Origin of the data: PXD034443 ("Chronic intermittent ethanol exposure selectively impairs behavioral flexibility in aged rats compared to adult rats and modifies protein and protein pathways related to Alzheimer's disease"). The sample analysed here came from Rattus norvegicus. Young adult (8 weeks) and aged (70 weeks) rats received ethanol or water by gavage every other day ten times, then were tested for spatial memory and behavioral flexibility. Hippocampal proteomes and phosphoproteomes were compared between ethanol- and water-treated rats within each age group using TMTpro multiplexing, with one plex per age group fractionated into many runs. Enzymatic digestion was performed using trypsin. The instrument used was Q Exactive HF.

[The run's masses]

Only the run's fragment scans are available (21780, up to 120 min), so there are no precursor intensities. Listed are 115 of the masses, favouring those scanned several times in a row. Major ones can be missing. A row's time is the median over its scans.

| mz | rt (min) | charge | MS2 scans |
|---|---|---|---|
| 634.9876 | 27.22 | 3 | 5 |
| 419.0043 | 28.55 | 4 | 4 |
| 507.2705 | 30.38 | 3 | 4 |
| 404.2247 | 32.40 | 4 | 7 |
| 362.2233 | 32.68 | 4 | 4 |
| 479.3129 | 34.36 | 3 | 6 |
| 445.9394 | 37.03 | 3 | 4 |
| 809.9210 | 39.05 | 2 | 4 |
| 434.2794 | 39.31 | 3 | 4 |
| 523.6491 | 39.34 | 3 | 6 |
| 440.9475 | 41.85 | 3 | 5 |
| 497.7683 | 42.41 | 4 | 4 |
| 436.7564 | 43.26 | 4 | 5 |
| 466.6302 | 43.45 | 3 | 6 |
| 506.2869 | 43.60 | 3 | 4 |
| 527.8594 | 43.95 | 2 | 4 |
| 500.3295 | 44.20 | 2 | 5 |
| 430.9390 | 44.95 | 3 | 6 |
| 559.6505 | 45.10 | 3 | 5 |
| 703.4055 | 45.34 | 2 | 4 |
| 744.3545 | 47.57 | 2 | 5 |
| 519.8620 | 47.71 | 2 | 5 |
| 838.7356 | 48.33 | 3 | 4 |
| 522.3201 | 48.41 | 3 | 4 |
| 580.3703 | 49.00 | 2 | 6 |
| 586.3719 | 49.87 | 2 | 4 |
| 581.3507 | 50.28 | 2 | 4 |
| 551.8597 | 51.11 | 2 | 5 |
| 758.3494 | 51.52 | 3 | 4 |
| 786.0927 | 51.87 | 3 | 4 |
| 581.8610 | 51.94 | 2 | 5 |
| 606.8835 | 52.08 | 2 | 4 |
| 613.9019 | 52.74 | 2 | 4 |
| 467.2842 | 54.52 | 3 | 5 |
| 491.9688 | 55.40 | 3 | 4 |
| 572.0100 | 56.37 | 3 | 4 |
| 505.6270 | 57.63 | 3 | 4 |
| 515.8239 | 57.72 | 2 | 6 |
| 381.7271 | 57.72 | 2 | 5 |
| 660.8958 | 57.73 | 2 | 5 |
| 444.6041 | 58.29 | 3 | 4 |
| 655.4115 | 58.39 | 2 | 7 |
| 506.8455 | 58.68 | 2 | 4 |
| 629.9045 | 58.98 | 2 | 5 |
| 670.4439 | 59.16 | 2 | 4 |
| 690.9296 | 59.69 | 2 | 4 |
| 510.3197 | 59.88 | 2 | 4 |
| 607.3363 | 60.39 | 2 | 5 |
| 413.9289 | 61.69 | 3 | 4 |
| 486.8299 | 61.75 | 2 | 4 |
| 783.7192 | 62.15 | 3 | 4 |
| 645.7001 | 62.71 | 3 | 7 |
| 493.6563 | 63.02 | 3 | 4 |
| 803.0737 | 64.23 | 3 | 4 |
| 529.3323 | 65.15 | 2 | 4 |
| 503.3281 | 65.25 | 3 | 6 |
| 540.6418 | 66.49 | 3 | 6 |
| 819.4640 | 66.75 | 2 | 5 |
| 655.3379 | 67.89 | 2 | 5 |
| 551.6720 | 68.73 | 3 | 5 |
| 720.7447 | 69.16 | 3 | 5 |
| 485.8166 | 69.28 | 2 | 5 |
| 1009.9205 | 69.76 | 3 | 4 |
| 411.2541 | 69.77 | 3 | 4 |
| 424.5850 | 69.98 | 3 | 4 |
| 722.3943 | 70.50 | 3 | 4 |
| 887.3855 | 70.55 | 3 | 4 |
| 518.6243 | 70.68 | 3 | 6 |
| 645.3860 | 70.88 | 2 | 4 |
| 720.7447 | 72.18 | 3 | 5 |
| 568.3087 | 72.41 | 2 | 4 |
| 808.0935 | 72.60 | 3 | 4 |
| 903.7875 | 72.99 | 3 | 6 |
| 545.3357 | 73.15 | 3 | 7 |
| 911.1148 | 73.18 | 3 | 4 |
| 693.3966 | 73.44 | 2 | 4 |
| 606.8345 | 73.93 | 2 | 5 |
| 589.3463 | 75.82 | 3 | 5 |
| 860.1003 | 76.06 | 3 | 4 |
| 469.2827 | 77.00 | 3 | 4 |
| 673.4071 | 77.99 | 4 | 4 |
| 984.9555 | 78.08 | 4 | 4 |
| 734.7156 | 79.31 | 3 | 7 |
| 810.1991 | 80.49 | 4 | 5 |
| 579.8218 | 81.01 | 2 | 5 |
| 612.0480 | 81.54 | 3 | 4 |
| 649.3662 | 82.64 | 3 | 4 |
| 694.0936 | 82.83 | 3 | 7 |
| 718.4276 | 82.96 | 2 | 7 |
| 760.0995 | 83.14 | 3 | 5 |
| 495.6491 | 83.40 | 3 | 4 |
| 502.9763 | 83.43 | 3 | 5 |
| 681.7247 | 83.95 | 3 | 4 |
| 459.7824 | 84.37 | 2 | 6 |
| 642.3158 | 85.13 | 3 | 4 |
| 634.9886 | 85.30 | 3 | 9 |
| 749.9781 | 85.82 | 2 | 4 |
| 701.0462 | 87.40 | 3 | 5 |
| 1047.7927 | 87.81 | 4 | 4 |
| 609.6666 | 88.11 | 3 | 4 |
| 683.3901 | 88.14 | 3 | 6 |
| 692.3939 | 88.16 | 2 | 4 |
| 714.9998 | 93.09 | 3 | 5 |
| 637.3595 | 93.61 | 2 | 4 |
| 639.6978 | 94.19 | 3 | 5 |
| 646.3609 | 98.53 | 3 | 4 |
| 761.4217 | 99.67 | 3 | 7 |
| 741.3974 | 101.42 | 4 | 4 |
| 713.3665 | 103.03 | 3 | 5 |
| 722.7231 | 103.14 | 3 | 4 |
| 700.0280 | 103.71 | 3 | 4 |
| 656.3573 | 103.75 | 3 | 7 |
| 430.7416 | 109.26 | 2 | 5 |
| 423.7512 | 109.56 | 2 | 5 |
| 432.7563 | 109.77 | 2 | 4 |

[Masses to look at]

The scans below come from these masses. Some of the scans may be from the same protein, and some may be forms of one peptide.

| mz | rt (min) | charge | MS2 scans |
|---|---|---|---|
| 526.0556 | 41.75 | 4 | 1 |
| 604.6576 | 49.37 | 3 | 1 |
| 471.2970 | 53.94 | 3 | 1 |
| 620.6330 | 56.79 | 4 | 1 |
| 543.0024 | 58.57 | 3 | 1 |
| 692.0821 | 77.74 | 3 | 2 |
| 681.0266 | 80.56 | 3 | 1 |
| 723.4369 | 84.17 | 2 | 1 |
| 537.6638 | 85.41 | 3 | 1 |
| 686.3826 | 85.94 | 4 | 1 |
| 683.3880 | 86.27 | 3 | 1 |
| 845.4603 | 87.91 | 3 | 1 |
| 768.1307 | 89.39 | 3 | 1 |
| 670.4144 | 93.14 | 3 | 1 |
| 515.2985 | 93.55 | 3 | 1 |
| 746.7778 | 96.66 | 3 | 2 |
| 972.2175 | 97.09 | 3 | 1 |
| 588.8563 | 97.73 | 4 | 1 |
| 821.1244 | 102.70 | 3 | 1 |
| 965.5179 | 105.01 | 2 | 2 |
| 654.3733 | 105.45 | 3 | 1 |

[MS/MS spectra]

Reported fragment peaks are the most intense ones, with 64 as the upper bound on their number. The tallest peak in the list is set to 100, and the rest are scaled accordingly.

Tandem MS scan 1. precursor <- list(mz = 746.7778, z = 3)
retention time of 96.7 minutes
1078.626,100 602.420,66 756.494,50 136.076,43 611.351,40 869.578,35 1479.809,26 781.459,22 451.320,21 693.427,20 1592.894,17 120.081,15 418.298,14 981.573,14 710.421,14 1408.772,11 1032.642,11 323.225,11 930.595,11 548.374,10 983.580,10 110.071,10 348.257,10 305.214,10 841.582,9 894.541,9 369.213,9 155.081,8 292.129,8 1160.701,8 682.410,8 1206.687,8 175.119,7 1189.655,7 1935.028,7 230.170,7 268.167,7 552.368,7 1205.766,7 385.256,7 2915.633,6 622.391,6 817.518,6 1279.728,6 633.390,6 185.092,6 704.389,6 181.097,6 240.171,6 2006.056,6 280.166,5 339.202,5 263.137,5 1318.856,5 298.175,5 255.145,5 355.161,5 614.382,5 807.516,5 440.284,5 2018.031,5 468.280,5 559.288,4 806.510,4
Top candidate: [TMTpro]-LLAPGIYQPSLAVPELPR
Est. probability: 0.99
Assignments:
136.076 imm. Y
155.081 internal-PG
175.119 y(1)
185.092 internal-PS
255.145 y(2)-NH3
268.167 internal-PGI
280.166 internal-PSL-H2O
292.129 internal-YQ
298.175 internal-PSL
305.214 tag ion
339.202 internal-LAPG
369.213 internal-PSLA
385.256 y(3)
418.298 b(1)
468.280 internal-PSLAV
559.288 internal-PGIYQ
602.420 b(3)
611.351 y(5)
710.421 y(6)
756.494 b(5)
781.459 y(7)
841.582 a(6)
869.578 b(6)
894.541 y(8)
981.573 y(9)
1032.642 b(7)
1078.626 y(10)
1160.701 b(8)
1189.655 y(11)-NH3
1206.687 y(11)

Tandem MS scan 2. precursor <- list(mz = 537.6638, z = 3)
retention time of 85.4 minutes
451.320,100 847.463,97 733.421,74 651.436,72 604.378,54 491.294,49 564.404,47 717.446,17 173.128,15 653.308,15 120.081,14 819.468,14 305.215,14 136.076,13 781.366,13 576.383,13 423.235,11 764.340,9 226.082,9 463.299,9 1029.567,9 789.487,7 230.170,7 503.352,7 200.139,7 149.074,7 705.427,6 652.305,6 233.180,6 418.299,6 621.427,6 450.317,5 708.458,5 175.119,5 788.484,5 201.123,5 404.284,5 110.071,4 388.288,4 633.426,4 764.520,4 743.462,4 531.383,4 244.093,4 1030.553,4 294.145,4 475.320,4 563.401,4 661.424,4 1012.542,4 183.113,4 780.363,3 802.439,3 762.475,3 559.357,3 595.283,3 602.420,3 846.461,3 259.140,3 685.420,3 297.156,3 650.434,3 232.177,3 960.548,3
Top candidate: [TMTpro]-WLENISLK[TMTpro]
Est. probability: 0.99
Assignments:
173.128 internal-IS-CO
183.113 internal-IS-H2O
201.123 internal-IS
226.082 internal-EN-H2O
244.093 internal-EN
305.215 tag ion
451.320 y(1)
463.299 a(1)
491.294 b(1)
564.404 y(2)
576.383 a(2)
604.378 b(2)
633.426 y(3)-H2O
651.436 y(3)
705.427 a(3)
733.421 b(3)
764.520 y(4)
819.468 a(4)
847.463 b(4)
960.548 b(5)
1029.567 b(6)-H2O
1030.553 b(6)-NH3
Likely co-fragmented peptide: [TMTpro]-VVVDALSGLK[TMTpro] [z=3] - b(2) 503.352, b(3) 602.420, y(3) 621.427, y(4) 708.458, b(4) 717.446, b(5) 788.484

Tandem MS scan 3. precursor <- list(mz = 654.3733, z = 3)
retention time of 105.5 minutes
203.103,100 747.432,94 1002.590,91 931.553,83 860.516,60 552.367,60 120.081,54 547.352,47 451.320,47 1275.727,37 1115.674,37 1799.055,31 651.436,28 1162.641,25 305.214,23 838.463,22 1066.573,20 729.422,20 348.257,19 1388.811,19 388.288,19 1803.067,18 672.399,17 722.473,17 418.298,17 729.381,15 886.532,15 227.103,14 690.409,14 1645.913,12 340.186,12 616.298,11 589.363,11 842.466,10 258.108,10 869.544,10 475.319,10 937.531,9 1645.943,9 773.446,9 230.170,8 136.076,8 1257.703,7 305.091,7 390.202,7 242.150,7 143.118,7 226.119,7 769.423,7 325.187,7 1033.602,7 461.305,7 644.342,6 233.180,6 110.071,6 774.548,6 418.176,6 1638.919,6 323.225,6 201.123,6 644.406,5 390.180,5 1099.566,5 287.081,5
Top candidate: [TMTpro]-LGNTGIAALC[Carbamidomethyl]SGLLLPS
Est. probability: 0.99
Assignments:
203.103 y(2)
242.150 internal-GIA
287.081 internal-C[Carbamidomethyl]SG-H2O
305.091 internal-C[Carbamidomethyl]SG
305.214 tag ion
418.176 internal-LC[Carbamidomethyl]SG
418.298 b(1)
475.319 b(2)
589.363 b(3)
672.399 b(4)-H2O
690.409 b(4)
729.422 b(5)-H2O
747.432 b(5)
860.516 b(6)
931.553 b(7)
1002.590 b(8)
1115.674 b(9)
1257.703 b(10)-H2O
1645.913 b(14)

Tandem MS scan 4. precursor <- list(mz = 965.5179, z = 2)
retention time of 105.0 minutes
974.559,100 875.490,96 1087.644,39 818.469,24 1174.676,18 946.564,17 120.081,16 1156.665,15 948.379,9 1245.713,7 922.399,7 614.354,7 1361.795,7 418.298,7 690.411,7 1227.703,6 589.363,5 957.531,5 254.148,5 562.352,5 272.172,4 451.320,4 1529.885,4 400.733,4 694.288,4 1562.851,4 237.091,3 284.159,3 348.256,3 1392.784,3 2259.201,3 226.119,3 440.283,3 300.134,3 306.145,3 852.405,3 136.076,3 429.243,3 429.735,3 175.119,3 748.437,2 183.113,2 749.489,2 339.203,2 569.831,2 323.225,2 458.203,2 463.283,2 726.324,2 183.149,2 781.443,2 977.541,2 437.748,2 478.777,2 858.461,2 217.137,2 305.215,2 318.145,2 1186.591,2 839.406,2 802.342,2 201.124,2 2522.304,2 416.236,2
Top candidate: [TMTpro]-LGNTQGVISAFSTIMS
Est. probability: 0.99
Assignments:
120.081 imm. F
183.113 internal-IS-H2O
201.124 internal-IS
237.091 y(2)
305.215 tag ion
306.145 internal-SAF
418.298 b(1)
589.363 b(3)
690.411 b(4)
818.469 b(5)
858.461 b(6)-NH3
875.490 b(6)
946.564 a(7)
957.531 b(7)-NH3
974.559 b(7)
1087.644 b(8)
1156.665 b(9)-H2O
1174.676 b(9)
1227.703 b(10)-H2O
1245.713 b(10)
1392.784 b(11)
1562.851 b(13)-H2O

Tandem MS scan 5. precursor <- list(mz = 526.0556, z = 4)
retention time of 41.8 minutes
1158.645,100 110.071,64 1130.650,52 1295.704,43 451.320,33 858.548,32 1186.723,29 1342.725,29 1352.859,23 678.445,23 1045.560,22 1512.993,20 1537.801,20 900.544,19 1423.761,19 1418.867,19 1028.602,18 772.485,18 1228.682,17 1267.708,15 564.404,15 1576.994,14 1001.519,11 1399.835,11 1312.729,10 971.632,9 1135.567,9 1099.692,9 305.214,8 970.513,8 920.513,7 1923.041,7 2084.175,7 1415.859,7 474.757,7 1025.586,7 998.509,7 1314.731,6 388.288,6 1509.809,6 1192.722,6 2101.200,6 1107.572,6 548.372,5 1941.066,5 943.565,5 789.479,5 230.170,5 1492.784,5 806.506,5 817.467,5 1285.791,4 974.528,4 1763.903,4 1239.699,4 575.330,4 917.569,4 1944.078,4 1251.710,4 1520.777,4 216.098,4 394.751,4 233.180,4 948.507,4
Top candidate: [TMTpro]-MRPQMPIHQNLK[TMTpro]
Est. probability: 0.99
Assignments:
110.071 imm. H
305.214 tag ion
451.320 y(1)
474.757 b(5) 2+
564.404 y(2)
575.330 b(2)-NH3
678.445 y(3)
789.479 y(4)-NH3
806.506 y(4)
817.467 b(4)
920.513 a(5)
943.565 y(5)
948.507 b(5)
1045.560 b(6)
1130.650 a(7)
1158.645 b(7)
1267.708 y(8)-NH3
1295.704 b(8)
1423.761 b(9)
1509.809 a(10)
1520.777 b(10)-NH3
1537.801 b(10)
2101.200 parent

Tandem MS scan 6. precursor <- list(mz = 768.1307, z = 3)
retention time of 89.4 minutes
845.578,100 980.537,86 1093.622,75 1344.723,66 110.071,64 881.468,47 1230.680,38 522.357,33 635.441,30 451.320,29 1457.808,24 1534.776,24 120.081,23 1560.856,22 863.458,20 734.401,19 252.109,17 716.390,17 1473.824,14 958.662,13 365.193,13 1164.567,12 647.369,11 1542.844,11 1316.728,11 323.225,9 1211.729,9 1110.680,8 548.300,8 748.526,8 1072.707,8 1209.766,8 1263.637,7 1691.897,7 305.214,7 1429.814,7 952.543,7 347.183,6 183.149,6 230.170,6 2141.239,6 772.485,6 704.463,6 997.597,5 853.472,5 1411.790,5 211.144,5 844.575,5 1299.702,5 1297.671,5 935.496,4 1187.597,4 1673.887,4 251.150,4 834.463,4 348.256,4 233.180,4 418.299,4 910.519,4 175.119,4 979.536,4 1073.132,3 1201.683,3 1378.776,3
Top candidate: [TMTpro]-NEVSFVIHNLPIIAK[TMTpro]
Est. probability: 0.99
Assignments:
110.071 imm. H
120.081 imm. F
183.149 internal-LP-CO
211.144 internal-LP
251.150 internal-IH
252.109 internal-HN
305.214 tag ion
365.193 internal-IHN
451.320 y(1)
522.357 y(2)
548.300 b(2)
635.441 y(3)
647.369 b(3)
716.390 b(4)-H2O
734.401 b(4)
748.526 y(4)
845.578 y(5)
853.472 a(5)
863.458 b(5)-H2O
881.468 b(5)
952.543 a(6)
958.662 y(6)
980.537 b(6)
1072.707 y(7)
1093.622 b(7)
1209.766 y(8)
1230.680 b(8)
1316.728 a(9)
1344.723 b(9)
1429.814 a(10)
1457.808 b(10)

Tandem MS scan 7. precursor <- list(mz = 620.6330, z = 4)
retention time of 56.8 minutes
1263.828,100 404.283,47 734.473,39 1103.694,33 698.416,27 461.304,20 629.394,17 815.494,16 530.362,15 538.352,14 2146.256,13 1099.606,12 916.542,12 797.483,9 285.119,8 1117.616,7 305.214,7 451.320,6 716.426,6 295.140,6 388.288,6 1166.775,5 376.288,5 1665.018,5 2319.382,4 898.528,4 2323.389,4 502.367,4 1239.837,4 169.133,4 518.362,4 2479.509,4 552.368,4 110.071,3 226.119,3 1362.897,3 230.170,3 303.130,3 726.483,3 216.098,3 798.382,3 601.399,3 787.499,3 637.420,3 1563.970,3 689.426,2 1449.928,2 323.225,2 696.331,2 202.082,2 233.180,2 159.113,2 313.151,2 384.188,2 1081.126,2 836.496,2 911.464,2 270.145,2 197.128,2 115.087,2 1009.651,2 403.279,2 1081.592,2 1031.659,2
Top candidate: [TMTpro]-VPQSVTNSVPK[TMTpro]PVSK[TMTpro]
Est. probability: 0.99
Assignments:
169.133 internal-VP-CO
197.128 internal-VP
202.082 internal-NS
216.098 internal-QS
226.119 internal-PQ
285.119 internal-TNS-H2O
295.140 internal-PQS-H2O
303.130 internal-TNS
305.214 tag ion
313.151 internal-PQS
376.288 a(1)
404.283 b(1)
451.320 y(1)
502.367 internal-PK[TMTpro]-CO
530.362 internal-PK[TMTpro]
538.352 y(2)
601.399 a(3)
629.394 b(3)
637.420 y(3)
698.416 b(4)-H2O
716.426 b(4)
726.483 internal-VPK[TMTpro]P
734.473 y(4)
787.499 a(5)
797.483 b(5)-H2O
815.494 b(5)
898.528 b(6)-H2O
916.542 b(6)
1099.606 b(8)-H2O
1117.616 b(8)
1166.775 y(5)
1263.828 y(6)
1362.897 y(7)
1449.928 y(8)
1563.970 y(9)
1665.018 y(10)
2479.509 parent

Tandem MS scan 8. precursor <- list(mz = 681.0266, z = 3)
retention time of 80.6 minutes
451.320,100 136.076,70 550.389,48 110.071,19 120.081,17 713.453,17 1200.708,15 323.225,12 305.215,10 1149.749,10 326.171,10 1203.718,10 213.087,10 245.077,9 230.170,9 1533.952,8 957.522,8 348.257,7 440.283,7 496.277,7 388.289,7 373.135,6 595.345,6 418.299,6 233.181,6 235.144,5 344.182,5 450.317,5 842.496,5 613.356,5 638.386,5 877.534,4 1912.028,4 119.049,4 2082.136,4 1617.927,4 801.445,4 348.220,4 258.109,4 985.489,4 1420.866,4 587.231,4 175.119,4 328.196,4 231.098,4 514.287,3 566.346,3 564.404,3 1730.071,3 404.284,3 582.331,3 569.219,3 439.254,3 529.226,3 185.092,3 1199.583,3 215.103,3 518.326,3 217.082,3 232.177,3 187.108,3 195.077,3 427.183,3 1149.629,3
Top candidate: ETLLGVQEDVDEYVK[TMTpro]
Est. probability: 0.99
Assignments:
136.076 imm. Y
187.108 internal-DV-CO
213.087 b(2)-H2O
215.103 internal-DV
217.082 internal-ED-CO
231.098 b(2)
245.077 internal-ED
258.109 internal-QE
305.215 tag ion
326.171 b(3)-H2O
344.182 b(3)
373.135 internal-QED
439.254 b(4)-H2O
451.320 y(1)
496.277 b(5)-H2O
514.287 b(5)
550.389 y(2)
595.345 b(6)-H2O
613.356 b(6)
713.453 y(3)
842.496 y(4)
957.522 y(5)
985.489 b(9)
1199.583 b(11)
1912.028 y(14)

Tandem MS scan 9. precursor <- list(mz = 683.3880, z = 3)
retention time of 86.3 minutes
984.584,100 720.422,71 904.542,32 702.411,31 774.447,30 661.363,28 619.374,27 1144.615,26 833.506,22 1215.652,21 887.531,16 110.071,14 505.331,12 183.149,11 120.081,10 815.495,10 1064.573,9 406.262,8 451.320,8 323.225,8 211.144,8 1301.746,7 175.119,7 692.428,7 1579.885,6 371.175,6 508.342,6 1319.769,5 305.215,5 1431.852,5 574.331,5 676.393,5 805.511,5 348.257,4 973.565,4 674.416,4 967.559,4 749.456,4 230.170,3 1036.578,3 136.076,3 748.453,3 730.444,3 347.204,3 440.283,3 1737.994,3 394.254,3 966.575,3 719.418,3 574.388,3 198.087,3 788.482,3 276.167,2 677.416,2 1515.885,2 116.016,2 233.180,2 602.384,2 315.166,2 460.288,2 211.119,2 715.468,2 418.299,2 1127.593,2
Top candidate: [TMTpro]-TVNTLAC[Carbamidomethyl]PLLSNLATR
Est. probability: 0.99
Assignments:
175.119 y(1)
183.149 internal-PL-CO
211.144 internal-PL
276.167 y(2)
305.215 tag ion
315.166 internal-VNT
347.204 y(3)
371.175 internal-C[Carbamidomethyl]PL
406.262 b(1)
460.288 y(4)
505.331 b(2)
574.331 y(5)
619.374 b(3)
661.363 y(6)
692.428 a(4)
702.411 b(4)-H2O
720.422 b(4)
774.447 y(7)
805.511 a(5)
815.495 b(5)-H2O
833.506 b(5)
887.531 y(8)
904.542 b(6)
966.575 y(9)-H2O
967.559 y(9)-NH3
984.584 y(9)
1036.578 a(7)
1064.573 b(7)
1127.593 y(10)-NH3
1144.615 y(10)
1215.652 y(11)

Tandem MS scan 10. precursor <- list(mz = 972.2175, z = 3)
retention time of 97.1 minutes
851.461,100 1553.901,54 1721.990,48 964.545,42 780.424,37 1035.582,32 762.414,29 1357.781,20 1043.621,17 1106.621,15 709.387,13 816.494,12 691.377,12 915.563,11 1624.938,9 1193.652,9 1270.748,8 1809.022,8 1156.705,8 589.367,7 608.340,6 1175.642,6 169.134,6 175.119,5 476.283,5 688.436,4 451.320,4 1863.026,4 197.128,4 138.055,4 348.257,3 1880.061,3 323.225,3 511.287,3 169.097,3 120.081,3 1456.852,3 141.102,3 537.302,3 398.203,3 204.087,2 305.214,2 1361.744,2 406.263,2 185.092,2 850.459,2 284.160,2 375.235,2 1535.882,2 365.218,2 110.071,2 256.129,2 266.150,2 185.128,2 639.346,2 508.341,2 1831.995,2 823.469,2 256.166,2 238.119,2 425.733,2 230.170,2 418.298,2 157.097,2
Top candidate: [TMTpro]-TMATAALAASPAPVSNLQVQVLTSLR
Est. probability: 0.99
Assignments:
141.102 internal-PA-CO
157.097 internal-SP-CO
169.097 internal-PA
169.134 internal-PV-CO
175.119 y(1)
185.092 internal-SP
185.128 internal-AL
197.128 internal-PV
238.119 internal-ASP-H2O
256.129 internal-ASP
256.166 internal-AAL
266.150 internal-PAP
284.160 internal-PVS
305.214 tag ion
365.218 internal-PAPV
375.235 y(3)
398.203 internal-PVSN
406.263 b(1)
476.283 y(4)
511.287 internal-PVSNL
537.302 b(2)
589.367 y(5)
608.340 b(3)
639.346 internal-PVSNLQ
688.436 y(6)
691.377 b(4)-H2O
709.387 b(4)
762.414 b(5)-H2O
780.424 b(5)
816.494 y(7)
823.469 a(6)
851.461 b(6)
915.563 y(8)
964.545 b(7)
1035.582 b(8)
1043.621 y(9)
1106.621 b(9)
1156.705 y(10)
1175.642 b(10)-H2O
1193.652 b(10)
1270.748 y(11)
1357.781 y(12)
1361.744 b(12)
1456.852 y(13)
1535.882 y(14)-H2O
1553.901 y(14)
1624.938 y(15)
1721.990 y(16)
1809.022 y(17)
1863.026 y(18)-NH3
1880.061 y(18)

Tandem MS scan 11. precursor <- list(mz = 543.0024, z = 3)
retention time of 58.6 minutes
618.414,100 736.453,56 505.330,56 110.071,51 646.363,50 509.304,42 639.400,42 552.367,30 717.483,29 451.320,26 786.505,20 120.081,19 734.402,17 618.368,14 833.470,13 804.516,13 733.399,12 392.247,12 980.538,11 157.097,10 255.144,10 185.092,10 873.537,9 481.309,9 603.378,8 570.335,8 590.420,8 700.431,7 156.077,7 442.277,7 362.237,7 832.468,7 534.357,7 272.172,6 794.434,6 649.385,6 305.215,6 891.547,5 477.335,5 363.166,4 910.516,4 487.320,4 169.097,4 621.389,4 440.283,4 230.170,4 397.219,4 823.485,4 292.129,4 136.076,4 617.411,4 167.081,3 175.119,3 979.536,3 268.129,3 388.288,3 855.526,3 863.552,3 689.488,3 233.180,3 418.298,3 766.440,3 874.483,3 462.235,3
Top candidate: [TMTpro]-SLLVSSPSTK[TMTpro]
Est. probability: 0.99
Assignments:
157.097 internal-SP-CO
167.081 internal-SP-H2O
185.092 internal-SP
305.215 tag ion
392.247 b(1)
451.320 y(1)
477.335 a(2)
487.320 b(2)-H2O
505.330 b(2)
534.357 y(2)-H2O
552.367 y(2)
590.420 a(3)
618.414 b(3)
621.389 y(3)-H2O
639.400 y(3)
689.488 a(4)
717.483 b(4)
736.453 y(4)
786.505 b(5)-H2O
804.516 b(5)
823.485 y(5)
863.552 a(6)
873.537 b(6)-H2O
891.547 b(6)
910.516 y(6)

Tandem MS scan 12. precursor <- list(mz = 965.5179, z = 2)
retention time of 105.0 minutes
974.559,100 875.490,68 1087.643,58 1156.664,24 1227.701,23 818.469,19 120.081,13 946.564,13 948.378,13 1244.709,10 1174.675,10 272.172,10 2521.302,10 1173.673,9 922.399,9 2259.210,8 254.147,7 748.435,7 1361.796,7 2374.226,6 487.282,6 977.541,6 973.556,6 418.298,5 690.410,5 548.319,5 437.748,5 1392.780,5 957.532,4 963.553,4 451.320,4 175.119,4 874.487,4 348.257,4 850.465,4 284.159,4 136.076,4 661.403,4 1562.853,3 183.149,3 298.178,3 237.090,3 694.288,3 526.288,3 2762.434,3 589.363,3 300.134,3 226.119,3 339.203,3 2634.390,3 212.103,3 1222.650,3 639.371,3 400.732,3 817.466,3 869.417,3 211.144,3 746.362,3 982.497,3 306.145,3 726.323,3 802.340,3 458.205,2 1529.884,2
Same precursor as scan 4 and at about the same time. Shared peaks include scan 4's b(4), b(5), b(6), b(7), b(8), b(9), b(11) and y(2).
Top candidate: [TMTpro]-LGNTQGVISAFSTIMS
Est. probability: 0.99
Assignments:
120.081 imm. F
237.090 y(2)
306.145 internal-SAF
418.298 b(1)
589.363 b(3)
690.410 b(4)
818.469 b(5)
875.490 b(6)
946.564 a(7)
957.532 b(7)-NH3
974.559 b(7)
1087.643 b(8)
1156.664 b(9)-H2O
1174.675 b(9)
1227.701 b(10)-H2O
1392.780 b(11)
1562.853 b(13)-H2O

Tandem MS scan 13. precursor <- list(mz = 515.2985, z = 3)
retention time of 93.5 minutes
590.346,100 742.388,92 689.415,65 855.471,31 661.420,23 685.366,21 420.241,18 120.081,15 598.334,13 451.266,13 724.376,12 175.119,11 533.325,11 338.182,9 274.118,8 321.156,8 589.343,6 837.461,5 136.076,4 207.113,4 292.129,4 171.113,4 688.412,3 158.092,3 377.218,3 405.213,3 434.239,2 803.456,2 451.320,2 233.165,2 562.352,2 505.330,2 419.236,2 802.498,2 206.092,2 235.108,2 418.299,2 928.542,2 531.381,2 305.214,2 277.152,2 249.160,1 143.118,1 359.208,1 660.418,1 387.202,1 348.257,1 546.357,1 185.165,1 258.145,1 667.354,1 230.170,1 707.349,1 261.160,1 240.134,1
Top candidate: [TMTpro]-DLGVLGSFIYR
Est. probability: 0.99
Assignments:
120.081 imm. F
136.076 imm. Y
143.118 internal-LG-CO
158.092 y(1)-NH3
171.113 internal-LG
175.119 y(1)
207.113 internal-SF-CO
233.165 internal-FI-CO
235.108 internal-SF
240.134 internal-LGS-H2O
258.145 internal-LGS
261.160 internal-FI
274.118 internal-GSF-H2O
292.129 internal-GSF
305.214 tag ion
321.156 y(2)-NH3
338.182 y(2)
405.213 internal-LGSF
419.236 y(7)-H2O 2+
420.241 b(1)
434.239 y(3)-NH3
451.266 y(3)
505.330 a(2)
533.325 b(2)
562.352 a(3)
590.346 b(3)
598.334 y(4)
661.420 a(4)
667.354 y(5)-H2O
685.366 y(5)
689.415 b(4)
724.376 y(6)-H2O
742.388 y(6)
802.498 b(5)
837.461 y(7)-H2O
855.471 y(7)
928.542 b(7)-H2O

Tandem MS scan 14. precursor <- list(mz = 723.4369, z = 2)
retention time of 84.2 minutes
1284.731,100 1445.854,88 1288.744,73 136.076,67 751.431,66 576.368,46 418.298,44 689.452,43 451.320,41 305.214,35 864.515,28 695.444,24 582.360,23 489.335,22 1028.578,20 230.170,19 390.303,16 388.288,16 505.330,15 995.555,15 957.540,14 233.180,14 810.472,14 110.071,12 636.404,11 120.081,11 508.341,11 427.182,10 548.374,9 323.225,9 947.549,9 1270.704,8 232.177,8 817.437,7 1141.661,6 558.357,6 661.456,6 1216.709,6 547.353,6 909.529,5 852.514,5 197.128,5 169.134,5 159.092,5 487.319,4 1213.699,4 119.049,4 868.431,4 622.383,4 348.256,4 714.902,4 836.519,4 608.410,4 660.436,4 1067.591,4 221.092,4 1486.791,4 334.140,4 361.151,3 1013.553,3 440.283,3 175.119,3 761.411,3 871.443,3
Top candidate: [TMTpro]-LAFDIMK[TMTpro]
Est. probability: 0.99
Assignments:
120.081 imm. F
305.214 tag ion
334.140 internal-AFD
390.303 a(1)
418.298 b(1)
451.320 y(1)
489.335 b(2)
582.360 y(2)
608.410 a(3)
636.404 b(3)
695.444 y(3)
751.431 b(4)
810.472 y(4)
836.519 a(5)
864.515 b(5)
957.540 y(5)
995.555 b(6)
1028.578 y(6)

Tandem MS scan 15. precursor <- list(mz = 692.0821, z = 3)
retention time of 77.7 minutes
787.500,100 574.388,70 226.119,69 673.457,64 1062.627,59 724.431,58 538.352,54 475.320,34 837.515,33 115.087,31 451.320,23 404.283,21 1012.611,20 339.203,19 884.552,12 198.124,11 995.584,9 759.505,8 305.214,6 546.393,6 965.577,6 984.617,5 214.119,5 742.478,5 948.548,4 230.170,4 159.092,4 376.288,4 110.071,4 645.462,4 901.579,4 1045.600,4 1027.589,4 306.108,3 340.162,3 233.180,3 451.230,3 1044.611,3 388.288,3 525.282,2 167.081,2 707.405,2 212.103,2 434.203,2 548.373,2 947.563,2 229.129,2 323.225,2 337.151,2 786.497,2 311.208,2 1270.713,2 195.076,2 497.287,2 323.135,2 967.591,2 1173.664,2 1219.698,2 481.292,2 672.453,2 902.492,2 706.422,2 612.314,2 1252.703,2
Top candidate: [TMTpro]-VAVVNPQPQLWSK[TMTpro]
Est. probability: 0.99
Assignments:
159.092 imm. W
198.124 internal-PQ-CO
212.103 internal-NP
214.119 internal-VN
226.119 internal-PQ
305.214 tag ion
339.203 internal-PQL
340.162 internal-NPQ
376.288 a(1)
404.283 b(1)
451.230 internal-PQPQ
451.320 y(1)
475.320 b(2)
525.282 internal-PQLW
538.352 y(2)
546.393 a(3)
574.388 b(3)
612.314 internal-PQLWS
645.462 a(4)
673.457 b(4)
706.422 y(3)-H2O
707.405 y(3)-NH3
724.431 y(3)
759.505 a(5)
787.500 b(5)
837.515 y(4)
884.552 b(6)
947.563 y(5)-H2O
948.548 y(5)-NH3
965.577 y(5)
984.617 a(7)
995.584 b(7)-NH3
1012.611 b(7)
1044.611 y(6)-H2O
1045.600 y(6)-NH3
1062.627 y(6)
1173.664 y(7)-NH3
1270.713 y(8)-NH3

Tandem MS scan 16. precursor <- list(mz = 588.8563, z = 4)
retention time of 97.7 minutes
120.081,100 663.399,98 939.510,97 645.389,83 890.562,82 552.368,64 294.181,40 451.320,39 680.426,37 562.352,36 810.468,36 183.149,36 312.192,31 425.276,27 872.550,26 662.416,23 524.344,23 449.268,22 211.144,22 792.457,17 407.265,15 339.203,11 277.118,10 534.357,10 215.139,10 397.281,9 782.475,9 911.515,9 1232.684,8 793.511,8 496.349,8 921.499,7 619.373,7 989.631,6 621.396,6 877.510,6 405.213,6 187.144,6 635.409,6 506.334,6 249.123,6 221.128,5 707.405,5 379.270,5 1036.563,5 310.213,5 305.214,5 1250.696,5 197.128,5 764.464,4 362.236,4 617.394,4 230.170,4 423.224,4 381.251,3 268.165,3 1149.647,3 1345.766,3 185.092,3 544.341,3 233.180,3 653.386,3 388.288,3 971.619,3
Top candidate: [TMTpro]-GSLTFEPLTLVPIQTK[TMTpro]
Est. probability: 0.99
Assignments:
120.081 imm. F
183.149 internal-PL-CO
187.144 internal-LT-CO
197.128 internal-VP
211.144 internal-PL
215.139 internal-LT
221.128 internal-TF-CO
249.123 internal-TF
277.118 internal-FE
294.181 internal-PLT-H2O
305.214 tag ion
310.213 internal-LVP
312.192 internal-PLT
339.203 internal-PIQ
362.236 b(1)
425.276 internal-PLTL
449.268 b(2)
451.320 y(1)
524.344 internal-PLTLV
534.357 a(3)
544.341 b(3)-H2O
552.368 y(2)
562.352 b(3)
621.396 internal-PLTLVP
635.409 a(4)
645.389 b(4)-H2O
662.416 y(3)-H2O
663.399 b(4)
680.426 y(3)
782.475 a(5)
792.457 b(5)-H2O
793.511 y(4)
810.468 b(5)
872.550 y(5)-H2O
890.562 y(5)
911.515 a(6)
921.499 b(6)-H2O
939.510 b(6)
971.619 y(6)-H2O
989.631 y(6)
1036.563 b(7)
1149.647 b(8)
1232.684 b(9)-H2O
1250.696 b(9)
1345.766 b(10)-H2O

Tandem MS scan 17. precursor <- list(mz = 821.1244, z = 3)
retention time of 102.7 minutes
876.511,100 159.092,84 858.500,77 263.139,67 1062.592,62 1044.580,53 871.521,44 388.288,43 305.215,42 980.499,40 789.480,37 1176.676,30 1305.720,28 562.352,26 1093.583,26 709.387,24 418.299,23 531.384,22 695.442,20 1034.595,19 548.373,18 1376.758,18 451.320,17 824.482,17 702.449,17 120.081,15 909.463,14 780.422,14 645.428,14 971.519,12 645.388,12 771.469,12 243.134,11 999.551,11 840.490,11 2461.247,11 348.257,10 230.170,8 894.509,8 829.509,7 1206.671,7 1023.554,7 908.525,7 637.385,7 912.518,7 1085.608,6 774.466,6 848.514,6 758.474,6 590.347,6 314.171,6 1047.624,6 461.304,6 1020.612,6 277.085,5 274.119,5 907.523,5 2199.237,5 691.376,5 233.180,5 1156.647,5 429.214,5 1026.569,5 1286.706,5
Top candidate: [TMTpro]-LINGSSWLEALM[Oxidation]EK[TMTpro]PF selected as M+2
Est. probability: 0.99
Assignments:
120.081 imm. F
159.092 imm. W
243.134 internal-LE
263.139 y(2)
274.119 internal-SW
277.085 internal-M[Oxidation]E
305.215 tag ion
314.171 internal-LEA
418.299 b(1)
429.214 internal-WLE
531.384 b(2)
562.352 internal-EK[TMTpro]
645.428 b(3)
691.376 internal-M[Oxidation]EK[TMTpro]-H2O
695.442 y(3)
702.449 b(4)
709.387 internal-M[Oxidation]EK[TMTpro]
771.469 b(5)-H2O
789.480 b(5)
824.482 y(4)
848.514 a(6)
858.500 b(6)-H2O
876.511 b(6)
907.523 y(5)-CH4SO
908.525 y(5)-CH4SO isotope
971.519 y(5)
1020.612 y(6)-CH4SO
1034.595 a(7)
1044.580 b(7)-H2O
1062.592 b(7)
1286.706 b(9)-H2O

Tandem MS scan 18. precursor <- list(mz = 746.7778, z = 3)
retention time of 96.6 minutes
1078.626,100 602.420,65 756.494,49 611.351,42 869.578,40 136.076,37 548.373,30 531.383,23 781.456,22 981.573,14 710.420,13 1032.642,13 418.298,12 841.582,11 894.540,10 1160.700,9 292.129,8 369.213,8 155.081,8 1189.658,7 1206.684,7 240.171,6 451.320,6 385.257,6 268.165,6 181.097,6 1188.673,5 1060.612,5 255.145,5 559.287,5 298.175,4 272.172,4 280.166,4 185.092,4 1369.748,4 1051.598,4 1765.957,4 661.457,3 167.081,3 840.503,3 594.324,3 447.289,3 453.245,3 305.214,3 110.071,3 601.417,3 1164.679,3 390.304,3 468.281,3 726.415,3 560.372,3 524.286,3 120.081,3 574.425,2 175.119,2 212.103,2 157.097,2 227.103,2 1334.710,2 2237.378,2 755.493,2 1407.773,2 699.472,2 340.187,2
Same precursor as scan 1 and at about the same time. Shared peaks include scan 1's y(3), y(5), y(6), y(7), y(8), y(9), y(10) and y(11).
Top candidate: [TMTpro]-LLAPGIYQPSLAVPELPR
Est. probability: 0.99
Assignments:
136.076 imm. Y
155.081 internal-PG
157.097 internal-PS-CO
167.081 internal-PS-H2O
175.119 y(1)
185.092 internal-PS
227.103 internal-PE
255.145 y(2)-NH3
268.165 internal-PGI
272.172 y(2)
280.166 internal-PSL-H2O
292.129 internal-YQ
298.175 internal-PSL
305.214 tag ion
340.187 internal-PEL
369.213 internal-PSLA
385.257 y(3)
390.304 a(1)
418.298 b(1)
468.281 internal-PSLAV
531.383 b(2)
559.287 internal-PGIYQ
574.425 a(3)
594.324 y(5)-NH3
602.420 b(3)
611.351 y(5)
699.472 b(4)
710.420 y(6)
756.494 b(5)
781.456 y(7)
841.582 a(6)
869.578 b(6)
894.540 y(8)
981.573 y(9)
1032.642 b(7)
1060.612 y(10)-H2O
1078.626 y(10)
1160.700 b(8)
1188.673 y(11)-H2O
1189.658 y(11)-NH3
1206.684 y(11)
1369.748 y(12)

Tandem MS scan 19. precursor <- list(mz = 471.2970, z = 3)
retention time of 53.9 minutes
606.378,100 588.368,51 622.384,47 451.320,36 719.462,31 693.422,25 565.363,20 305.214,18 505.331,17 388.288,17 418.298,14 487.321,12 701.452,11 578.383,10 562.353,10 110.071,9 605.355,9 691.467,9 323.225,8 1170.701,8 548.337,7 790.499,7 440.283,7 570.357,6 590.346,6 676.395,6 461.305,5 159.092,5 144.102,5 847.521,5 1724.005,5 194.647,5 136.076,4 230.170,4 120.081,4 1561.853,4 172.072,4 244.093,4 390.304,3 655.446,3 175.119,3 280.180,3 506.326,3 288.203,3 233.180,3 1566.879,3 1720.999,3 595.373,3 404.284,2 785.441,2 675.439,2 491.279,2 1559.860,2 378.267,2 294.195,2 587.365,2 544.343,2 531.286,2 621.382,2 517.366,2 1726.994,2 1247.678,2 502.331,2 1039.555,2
Top candidate: [TMTpro]-LSTIAGNK[TMTpro]
Est. probability: 0.99
Assignments:
172.072 internal-GN
305.214 tag ion
390.304 a(1)
418.298 b(1)
451.320 y(1)
487.321 b(2)-H2O
505.331 b(2)
548.337 y(2)-NH3
565.363 y(2)
578.383 a(3)
588.368 b(3)-H2O
605.355 y(3)-NH3
606.378 b(3)
622.384 y(3)
676.395 y(4)-NH3
691.467 a(4)
693.422 y(4)
701.452 b(4)-H2O
719.462 b(4)
790.499 b(5)
847.521 b(6)

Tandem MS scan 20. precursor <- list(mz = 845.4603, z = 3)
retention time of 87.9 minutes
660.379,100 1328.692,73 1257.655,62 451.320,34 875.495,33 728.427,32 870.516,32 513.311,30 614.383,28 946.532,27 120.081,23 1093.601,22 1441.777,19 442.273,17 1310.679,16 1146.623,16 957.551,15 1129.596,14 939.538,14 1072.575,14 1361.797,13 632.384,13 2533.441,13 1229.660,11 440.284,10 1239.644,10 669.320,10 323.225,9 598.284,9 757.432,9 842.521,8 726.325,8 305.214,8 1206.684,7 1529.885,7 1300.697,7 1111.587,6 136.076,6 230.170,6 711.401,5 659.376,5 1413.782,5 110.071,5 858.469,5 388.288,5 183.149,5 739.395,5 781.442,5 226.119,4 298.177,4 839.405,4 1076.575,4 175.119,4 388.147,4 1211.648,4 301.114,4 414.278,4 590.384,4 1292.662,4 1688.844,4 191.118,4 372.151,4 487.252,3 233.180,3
Top candidate: [TMTpro]-HAFPLSN[Deamidated]GQALFAFNYK[TMTpro]
Est. probability: 0.99
Assignments:
110.071 imm. H
120.081 imm. F
136.076 imm. Y
298.177 internal-PLS
301.114 internal-N[Deamidated]GQ
305.214 tag ion
372.151 internal-N[Deamidated]GQA
388.147 internal-SN[Deamidated]GQ
414.278 a(1)
442.273 b(1)
451.320 y(1)
513.311 b(2)
598.284 internal-PLSN[Deamidated]GQ
614.383 y(2)
632.384 a(3)
660.379 b(3)
711.401 y(3)-NH3
728.427 y(3)
757.432 b(4)
842.521 a(5)
858.469 y(4)-NH3
870.516 b(5)
875.495 y(4)
939.538 b(6)-H2O
946.532 y(5)
957.551 b(6)
1072.575 b(7)
1076.575 y(6)-NH3
1093.601 y(6)
1111.587 b(8)-H2O
1129.596 b(8)
1206.684 y(7)
1229.660 a(9)
1239.644 b(9)-H2O
1257.655 b(9)
1300.697 a(10)
1310.679 b(10)-H2O
1328.692 b(10)
1413.782 a(11)
1441.777 b(11)

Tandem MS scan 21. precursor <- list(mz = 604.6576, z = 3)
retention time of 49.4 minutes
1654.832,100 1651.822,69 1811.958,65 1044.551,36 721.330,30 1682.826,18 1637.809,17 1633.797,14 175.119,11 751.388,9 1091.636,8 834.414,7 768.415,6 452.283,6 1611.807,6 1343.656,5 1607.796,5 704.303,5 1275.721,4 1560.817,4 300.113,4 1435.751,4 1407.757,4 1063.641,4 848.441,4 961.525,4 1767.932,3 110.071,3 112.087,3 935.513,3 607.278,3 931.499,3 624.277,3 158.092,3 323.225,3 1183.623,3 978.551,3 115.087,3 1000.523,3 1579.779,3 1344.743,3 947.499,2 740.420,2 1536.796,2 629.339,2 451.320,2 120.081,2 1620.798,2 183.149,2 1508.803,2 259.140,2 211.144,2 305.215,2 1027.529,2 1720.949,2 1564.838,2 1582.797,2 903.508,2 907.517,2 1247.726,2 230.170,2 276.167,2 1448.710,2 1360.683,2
Top candidate: [TMTpro]-FC[Carbamidomethyl]RPLLPSC[Carbamidomethyl]TTR
Est. probability: 0.99
Assignments:
112.087 imm. R-NH3
120.081 imm. F
158.092 y(1)-NH3
175.119 y(1)
259.140 y(2)-NH3
276.167 y(2)
305.215 tag ion
452.283 b(1)
624.277 y(5)
704.303 y(6)-NH3
721.330 y(6)
740.420 a(3)
751.388 b(3)-NH3
768.415 b(3)
834.414 y(7)
848.441 b(4)-NH3
947.499 y(8)
961.525 b(5)-NH3
978.551 b(5)
1027.529 y(9)-NH3
1044.551 y(9)
1063.641 a(6)
1091.636 b(6)
1183.623 y(10)-NH3
1247.726 a(8)
1275.721 b(8)
1343.656 y(11)-NH3
1360.683 y(11)
1407.757 a(9)
1435.751 b(9)
1508.803 a(10)
1536.796 b(10)
1811.958 parent

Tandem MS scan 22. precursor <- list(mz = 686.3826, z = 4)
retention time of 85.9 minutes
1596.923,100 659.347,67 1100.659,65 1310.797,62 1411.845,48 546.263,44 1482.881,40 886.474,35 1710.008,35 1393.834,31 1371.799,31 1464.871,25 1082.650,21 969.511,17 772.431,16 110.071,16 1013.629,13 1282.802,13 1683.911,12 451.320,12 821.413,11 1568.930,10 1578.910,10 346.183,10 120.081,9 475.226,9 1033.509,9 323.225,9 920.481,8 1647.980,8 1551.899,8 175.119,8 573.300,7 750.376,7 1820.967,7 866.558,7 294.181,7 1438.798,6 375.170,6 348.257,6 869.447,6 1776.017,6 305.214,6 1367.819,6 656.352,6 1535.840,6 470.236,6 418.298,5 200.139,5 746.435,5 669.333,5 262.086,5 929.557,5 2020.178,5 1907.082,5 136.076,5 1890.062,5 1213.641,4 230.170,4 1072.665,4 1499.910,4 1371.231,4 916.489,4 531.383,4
Top candidate: [TMTpro]-EK[TMTpro]FSPLTANLM[Oxidation]NLLAENGR
Est. probability: 0.99
Assignments:
120.081 imm. F
175.119 y(1)
262.086 internal-M[Oxidation]N
305.214 tag ion
346.183 y(3)
375.170 internal-NLM[Oxidation]
475.226 y(4)
546.263 y(5)
659.347 y(6)
772.431 y(7)
866.558 b(2)
869.447 y(8)-NH3
886.474 y(8)
969.511 y(9)-CH4SO
1013.629 b(3)
1033.509 y(9)
1072.665 a(4)
1082.650 b(4)-H2O
1100.659 b(4)
1282.802 a(6)
1310.797 b(6)
1393.834 b(7)-H2O
1411.845 b(7)
1464.871 b(8)-H2O
1482.881 b(8)
1568.930 a(9)
1578.910 b(9)-H2O
1596.923 b(9)
1710.008 b(10)
1907.082 b(12)-CH4SO
2020.178 b(13)-CH4SO

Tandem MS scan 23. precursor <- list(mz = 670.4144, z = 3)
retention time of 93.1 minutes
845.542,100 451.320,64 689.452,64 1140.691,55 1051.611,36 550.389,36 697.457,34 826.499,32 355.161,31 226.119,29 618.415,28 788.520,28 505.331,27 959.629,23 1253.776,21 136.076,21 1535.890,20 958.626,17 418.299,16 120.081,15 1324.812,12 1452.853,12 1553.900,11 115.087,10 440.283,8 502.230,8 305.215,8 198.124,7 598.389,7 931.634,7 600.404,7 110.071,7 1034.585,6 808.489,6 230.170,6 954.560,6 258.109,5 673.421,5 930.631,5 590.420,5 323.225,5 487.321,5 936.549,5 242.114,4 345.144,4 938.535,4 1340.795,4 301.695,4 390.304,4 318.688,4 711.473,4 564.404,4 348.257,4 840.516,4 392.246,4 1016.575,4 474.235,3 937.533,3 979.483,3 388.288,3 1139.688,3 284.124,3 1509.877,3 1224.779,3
Top candidate: [TMTpro]-ISIAVGLPQEFVK[TMTpro]
Est. probability: 0.99
Assignments:
120.081 imm. F
198.124 internal-PQ-CO
226.119 internal-PQ
258.109 internal-QE
305.215 tag ion
355.161 internal-PQE
390.304 a(1)
418.299 b(1)
451.320 y(1)
487.321 b(2)-H2O
502.230 internal-PQEF
505.331 b(2)
550.389 y(2)
590.420 a(3)
600.404 b(3)-H2O
618.415 b(3)
689.452 b(4)
697.457 y(3)
788.520 b(5)
808.489 y(4)-H2O
826.499 y(4)
845.542 b(6)
930.631 a(7)
936.549 y(5)-H2O
937.533 y(5)-NH3
954.560 y(5)
958.626 b(7)
1034.585 y(6)-NH3
1051.611 y(6)

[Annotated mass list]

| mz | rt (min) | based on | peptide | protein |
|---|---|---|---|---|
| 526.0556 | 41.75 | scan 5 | [TMTpro]-MRPQMPIHQNLK[TMTpro] | Mtmr1 |
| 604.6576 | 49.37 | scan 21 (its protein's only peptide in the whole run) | [TMTpro]-FC[Carbamidomethyl]RPLLPSC[Carbamidomethyl]TTR | Psd2 (rests on one peptide) |
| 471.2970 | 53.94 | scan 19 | [TMTpro]-LSTIAGNK[TMTpro] | Arhgap32 |
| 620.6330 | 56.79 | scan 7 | [TMTpro]-VPQSVTNSVPK[TMTpro]PVSK[TMTpro] | Arhgap32 |
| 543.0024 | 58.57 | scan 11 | [TMTpro]-SLLVSSPSTK[TMTpro] | Arhgap32 |
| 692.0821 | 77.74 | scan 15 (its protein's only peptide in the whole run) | [TMTpro]-VAVVNPQPQLWSK[TMTpro] | Raph1 (rests on one peptide) |
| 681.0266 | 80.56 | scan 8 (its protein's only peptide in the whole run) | ETLLGVQEDVDEYVK[TMTpro] | Rcn2 (rests on one peptide) |
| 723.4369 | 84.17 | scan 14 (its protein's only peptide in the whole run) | [TMTpro]-LAFDIMK[TMTpro] | Smyd3 (rests on one peptide) |
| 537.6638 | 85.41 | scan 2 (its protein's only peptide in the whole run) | [TMTpro]-WLENISLK[TMTpro] | Tfb1m (rests on one peptide) |
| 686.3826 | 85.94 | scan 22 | [TMTpro]-EK[TMTpro]FSPLTANLM[Oxidation]NLLAENGR | Atp5po |
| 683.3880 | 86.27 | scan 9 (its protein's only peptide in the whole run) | [TMTpro]-TVNTLAC[Carbamidomethyl]PLLSNLATR | Sema4b (rests on one peptide) |
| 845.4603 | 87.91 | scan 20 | [TMTpro]-HAFPLSN[Deamidated]GQALFAFNYK[TMTpro] | Mtmr1 |
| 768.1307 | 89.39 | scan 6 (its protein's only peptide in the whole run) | [TMTpro]-NEVSFVIHNLPIIAK[TMTpro] | Selenide, water dikinase 2 (A0A8I6AUE8) (rests on one peptide) |
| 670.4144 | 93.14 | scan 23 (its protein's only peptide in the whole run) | [TMTpro]-ISIAVGLPQEFVK[TMTpro] | Zeb2 (rests on one peptide) |
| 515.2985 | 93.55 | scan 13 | [TMTpro]-DLGVLGSFIYR | Vps33a |
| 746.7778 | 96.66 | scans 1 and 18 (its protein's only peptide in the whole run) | [TMTpro]-LLAPGIYQPSLAVPELPR | Nudt8 (rests on one peptide) |
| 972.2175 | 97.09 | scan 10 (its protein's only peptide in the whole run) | [TMTpro]-TMATAALAASPAPVSNLQVQVLTSLR | Cacnb1 (rests on one peptide) |
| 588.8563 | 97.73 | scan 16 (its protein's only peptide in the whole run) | [TMTpro]-GSLTFEPLTLVPIQTK[TMTpro] | Xpnpep1 (rests on one peptide) |
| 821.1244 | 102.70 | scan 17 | [TMTpro]-LINGSSWLEALM[Oxidation]EK[TMTpro]PF selected as M+2 | Vps33a |
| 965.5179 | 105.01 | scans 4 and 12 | [TMTpro]-LGNTQGVISAFSTIMS | Atp5po |
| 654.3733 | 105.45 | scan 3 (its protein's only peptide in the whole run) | [TMTpro]-LGNTGIAALC[Carbamidomethyl]SGLLLPS | Rnh1 (rests on one peptide) |

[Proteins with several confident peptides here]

- Scans 4, 12 and 22: 2 peptides of ATP synthase peripheral stalk subunit OSCP, mitochondrial (Atp5po, Q06647). These scans cover residues 99-133 of its 213 residues.
- Scans 5 and 20: 2 peptides of phosphatidylinositol-3,5-bisphosphate 3-phosphatase (Mtmr1, A0A8I5Y1D5). These scans cover residues 227-243 and 632-643 of its 689 residues.
- Scans 7, 11 and 19: 3 peptides of Rho GTPase activating protein 32 (Arhgap32, A0ABK0LN08). These scans cover residues 247-254, 348-362 and 612-621 of its 2112 residues.
- Scans 13 and 17: 2 peptides of Vacuolar protein sorting-associated protein 33A (Vps33a, Q63615). These scans cover residues 127-137 and 582-597 of its 597 residues.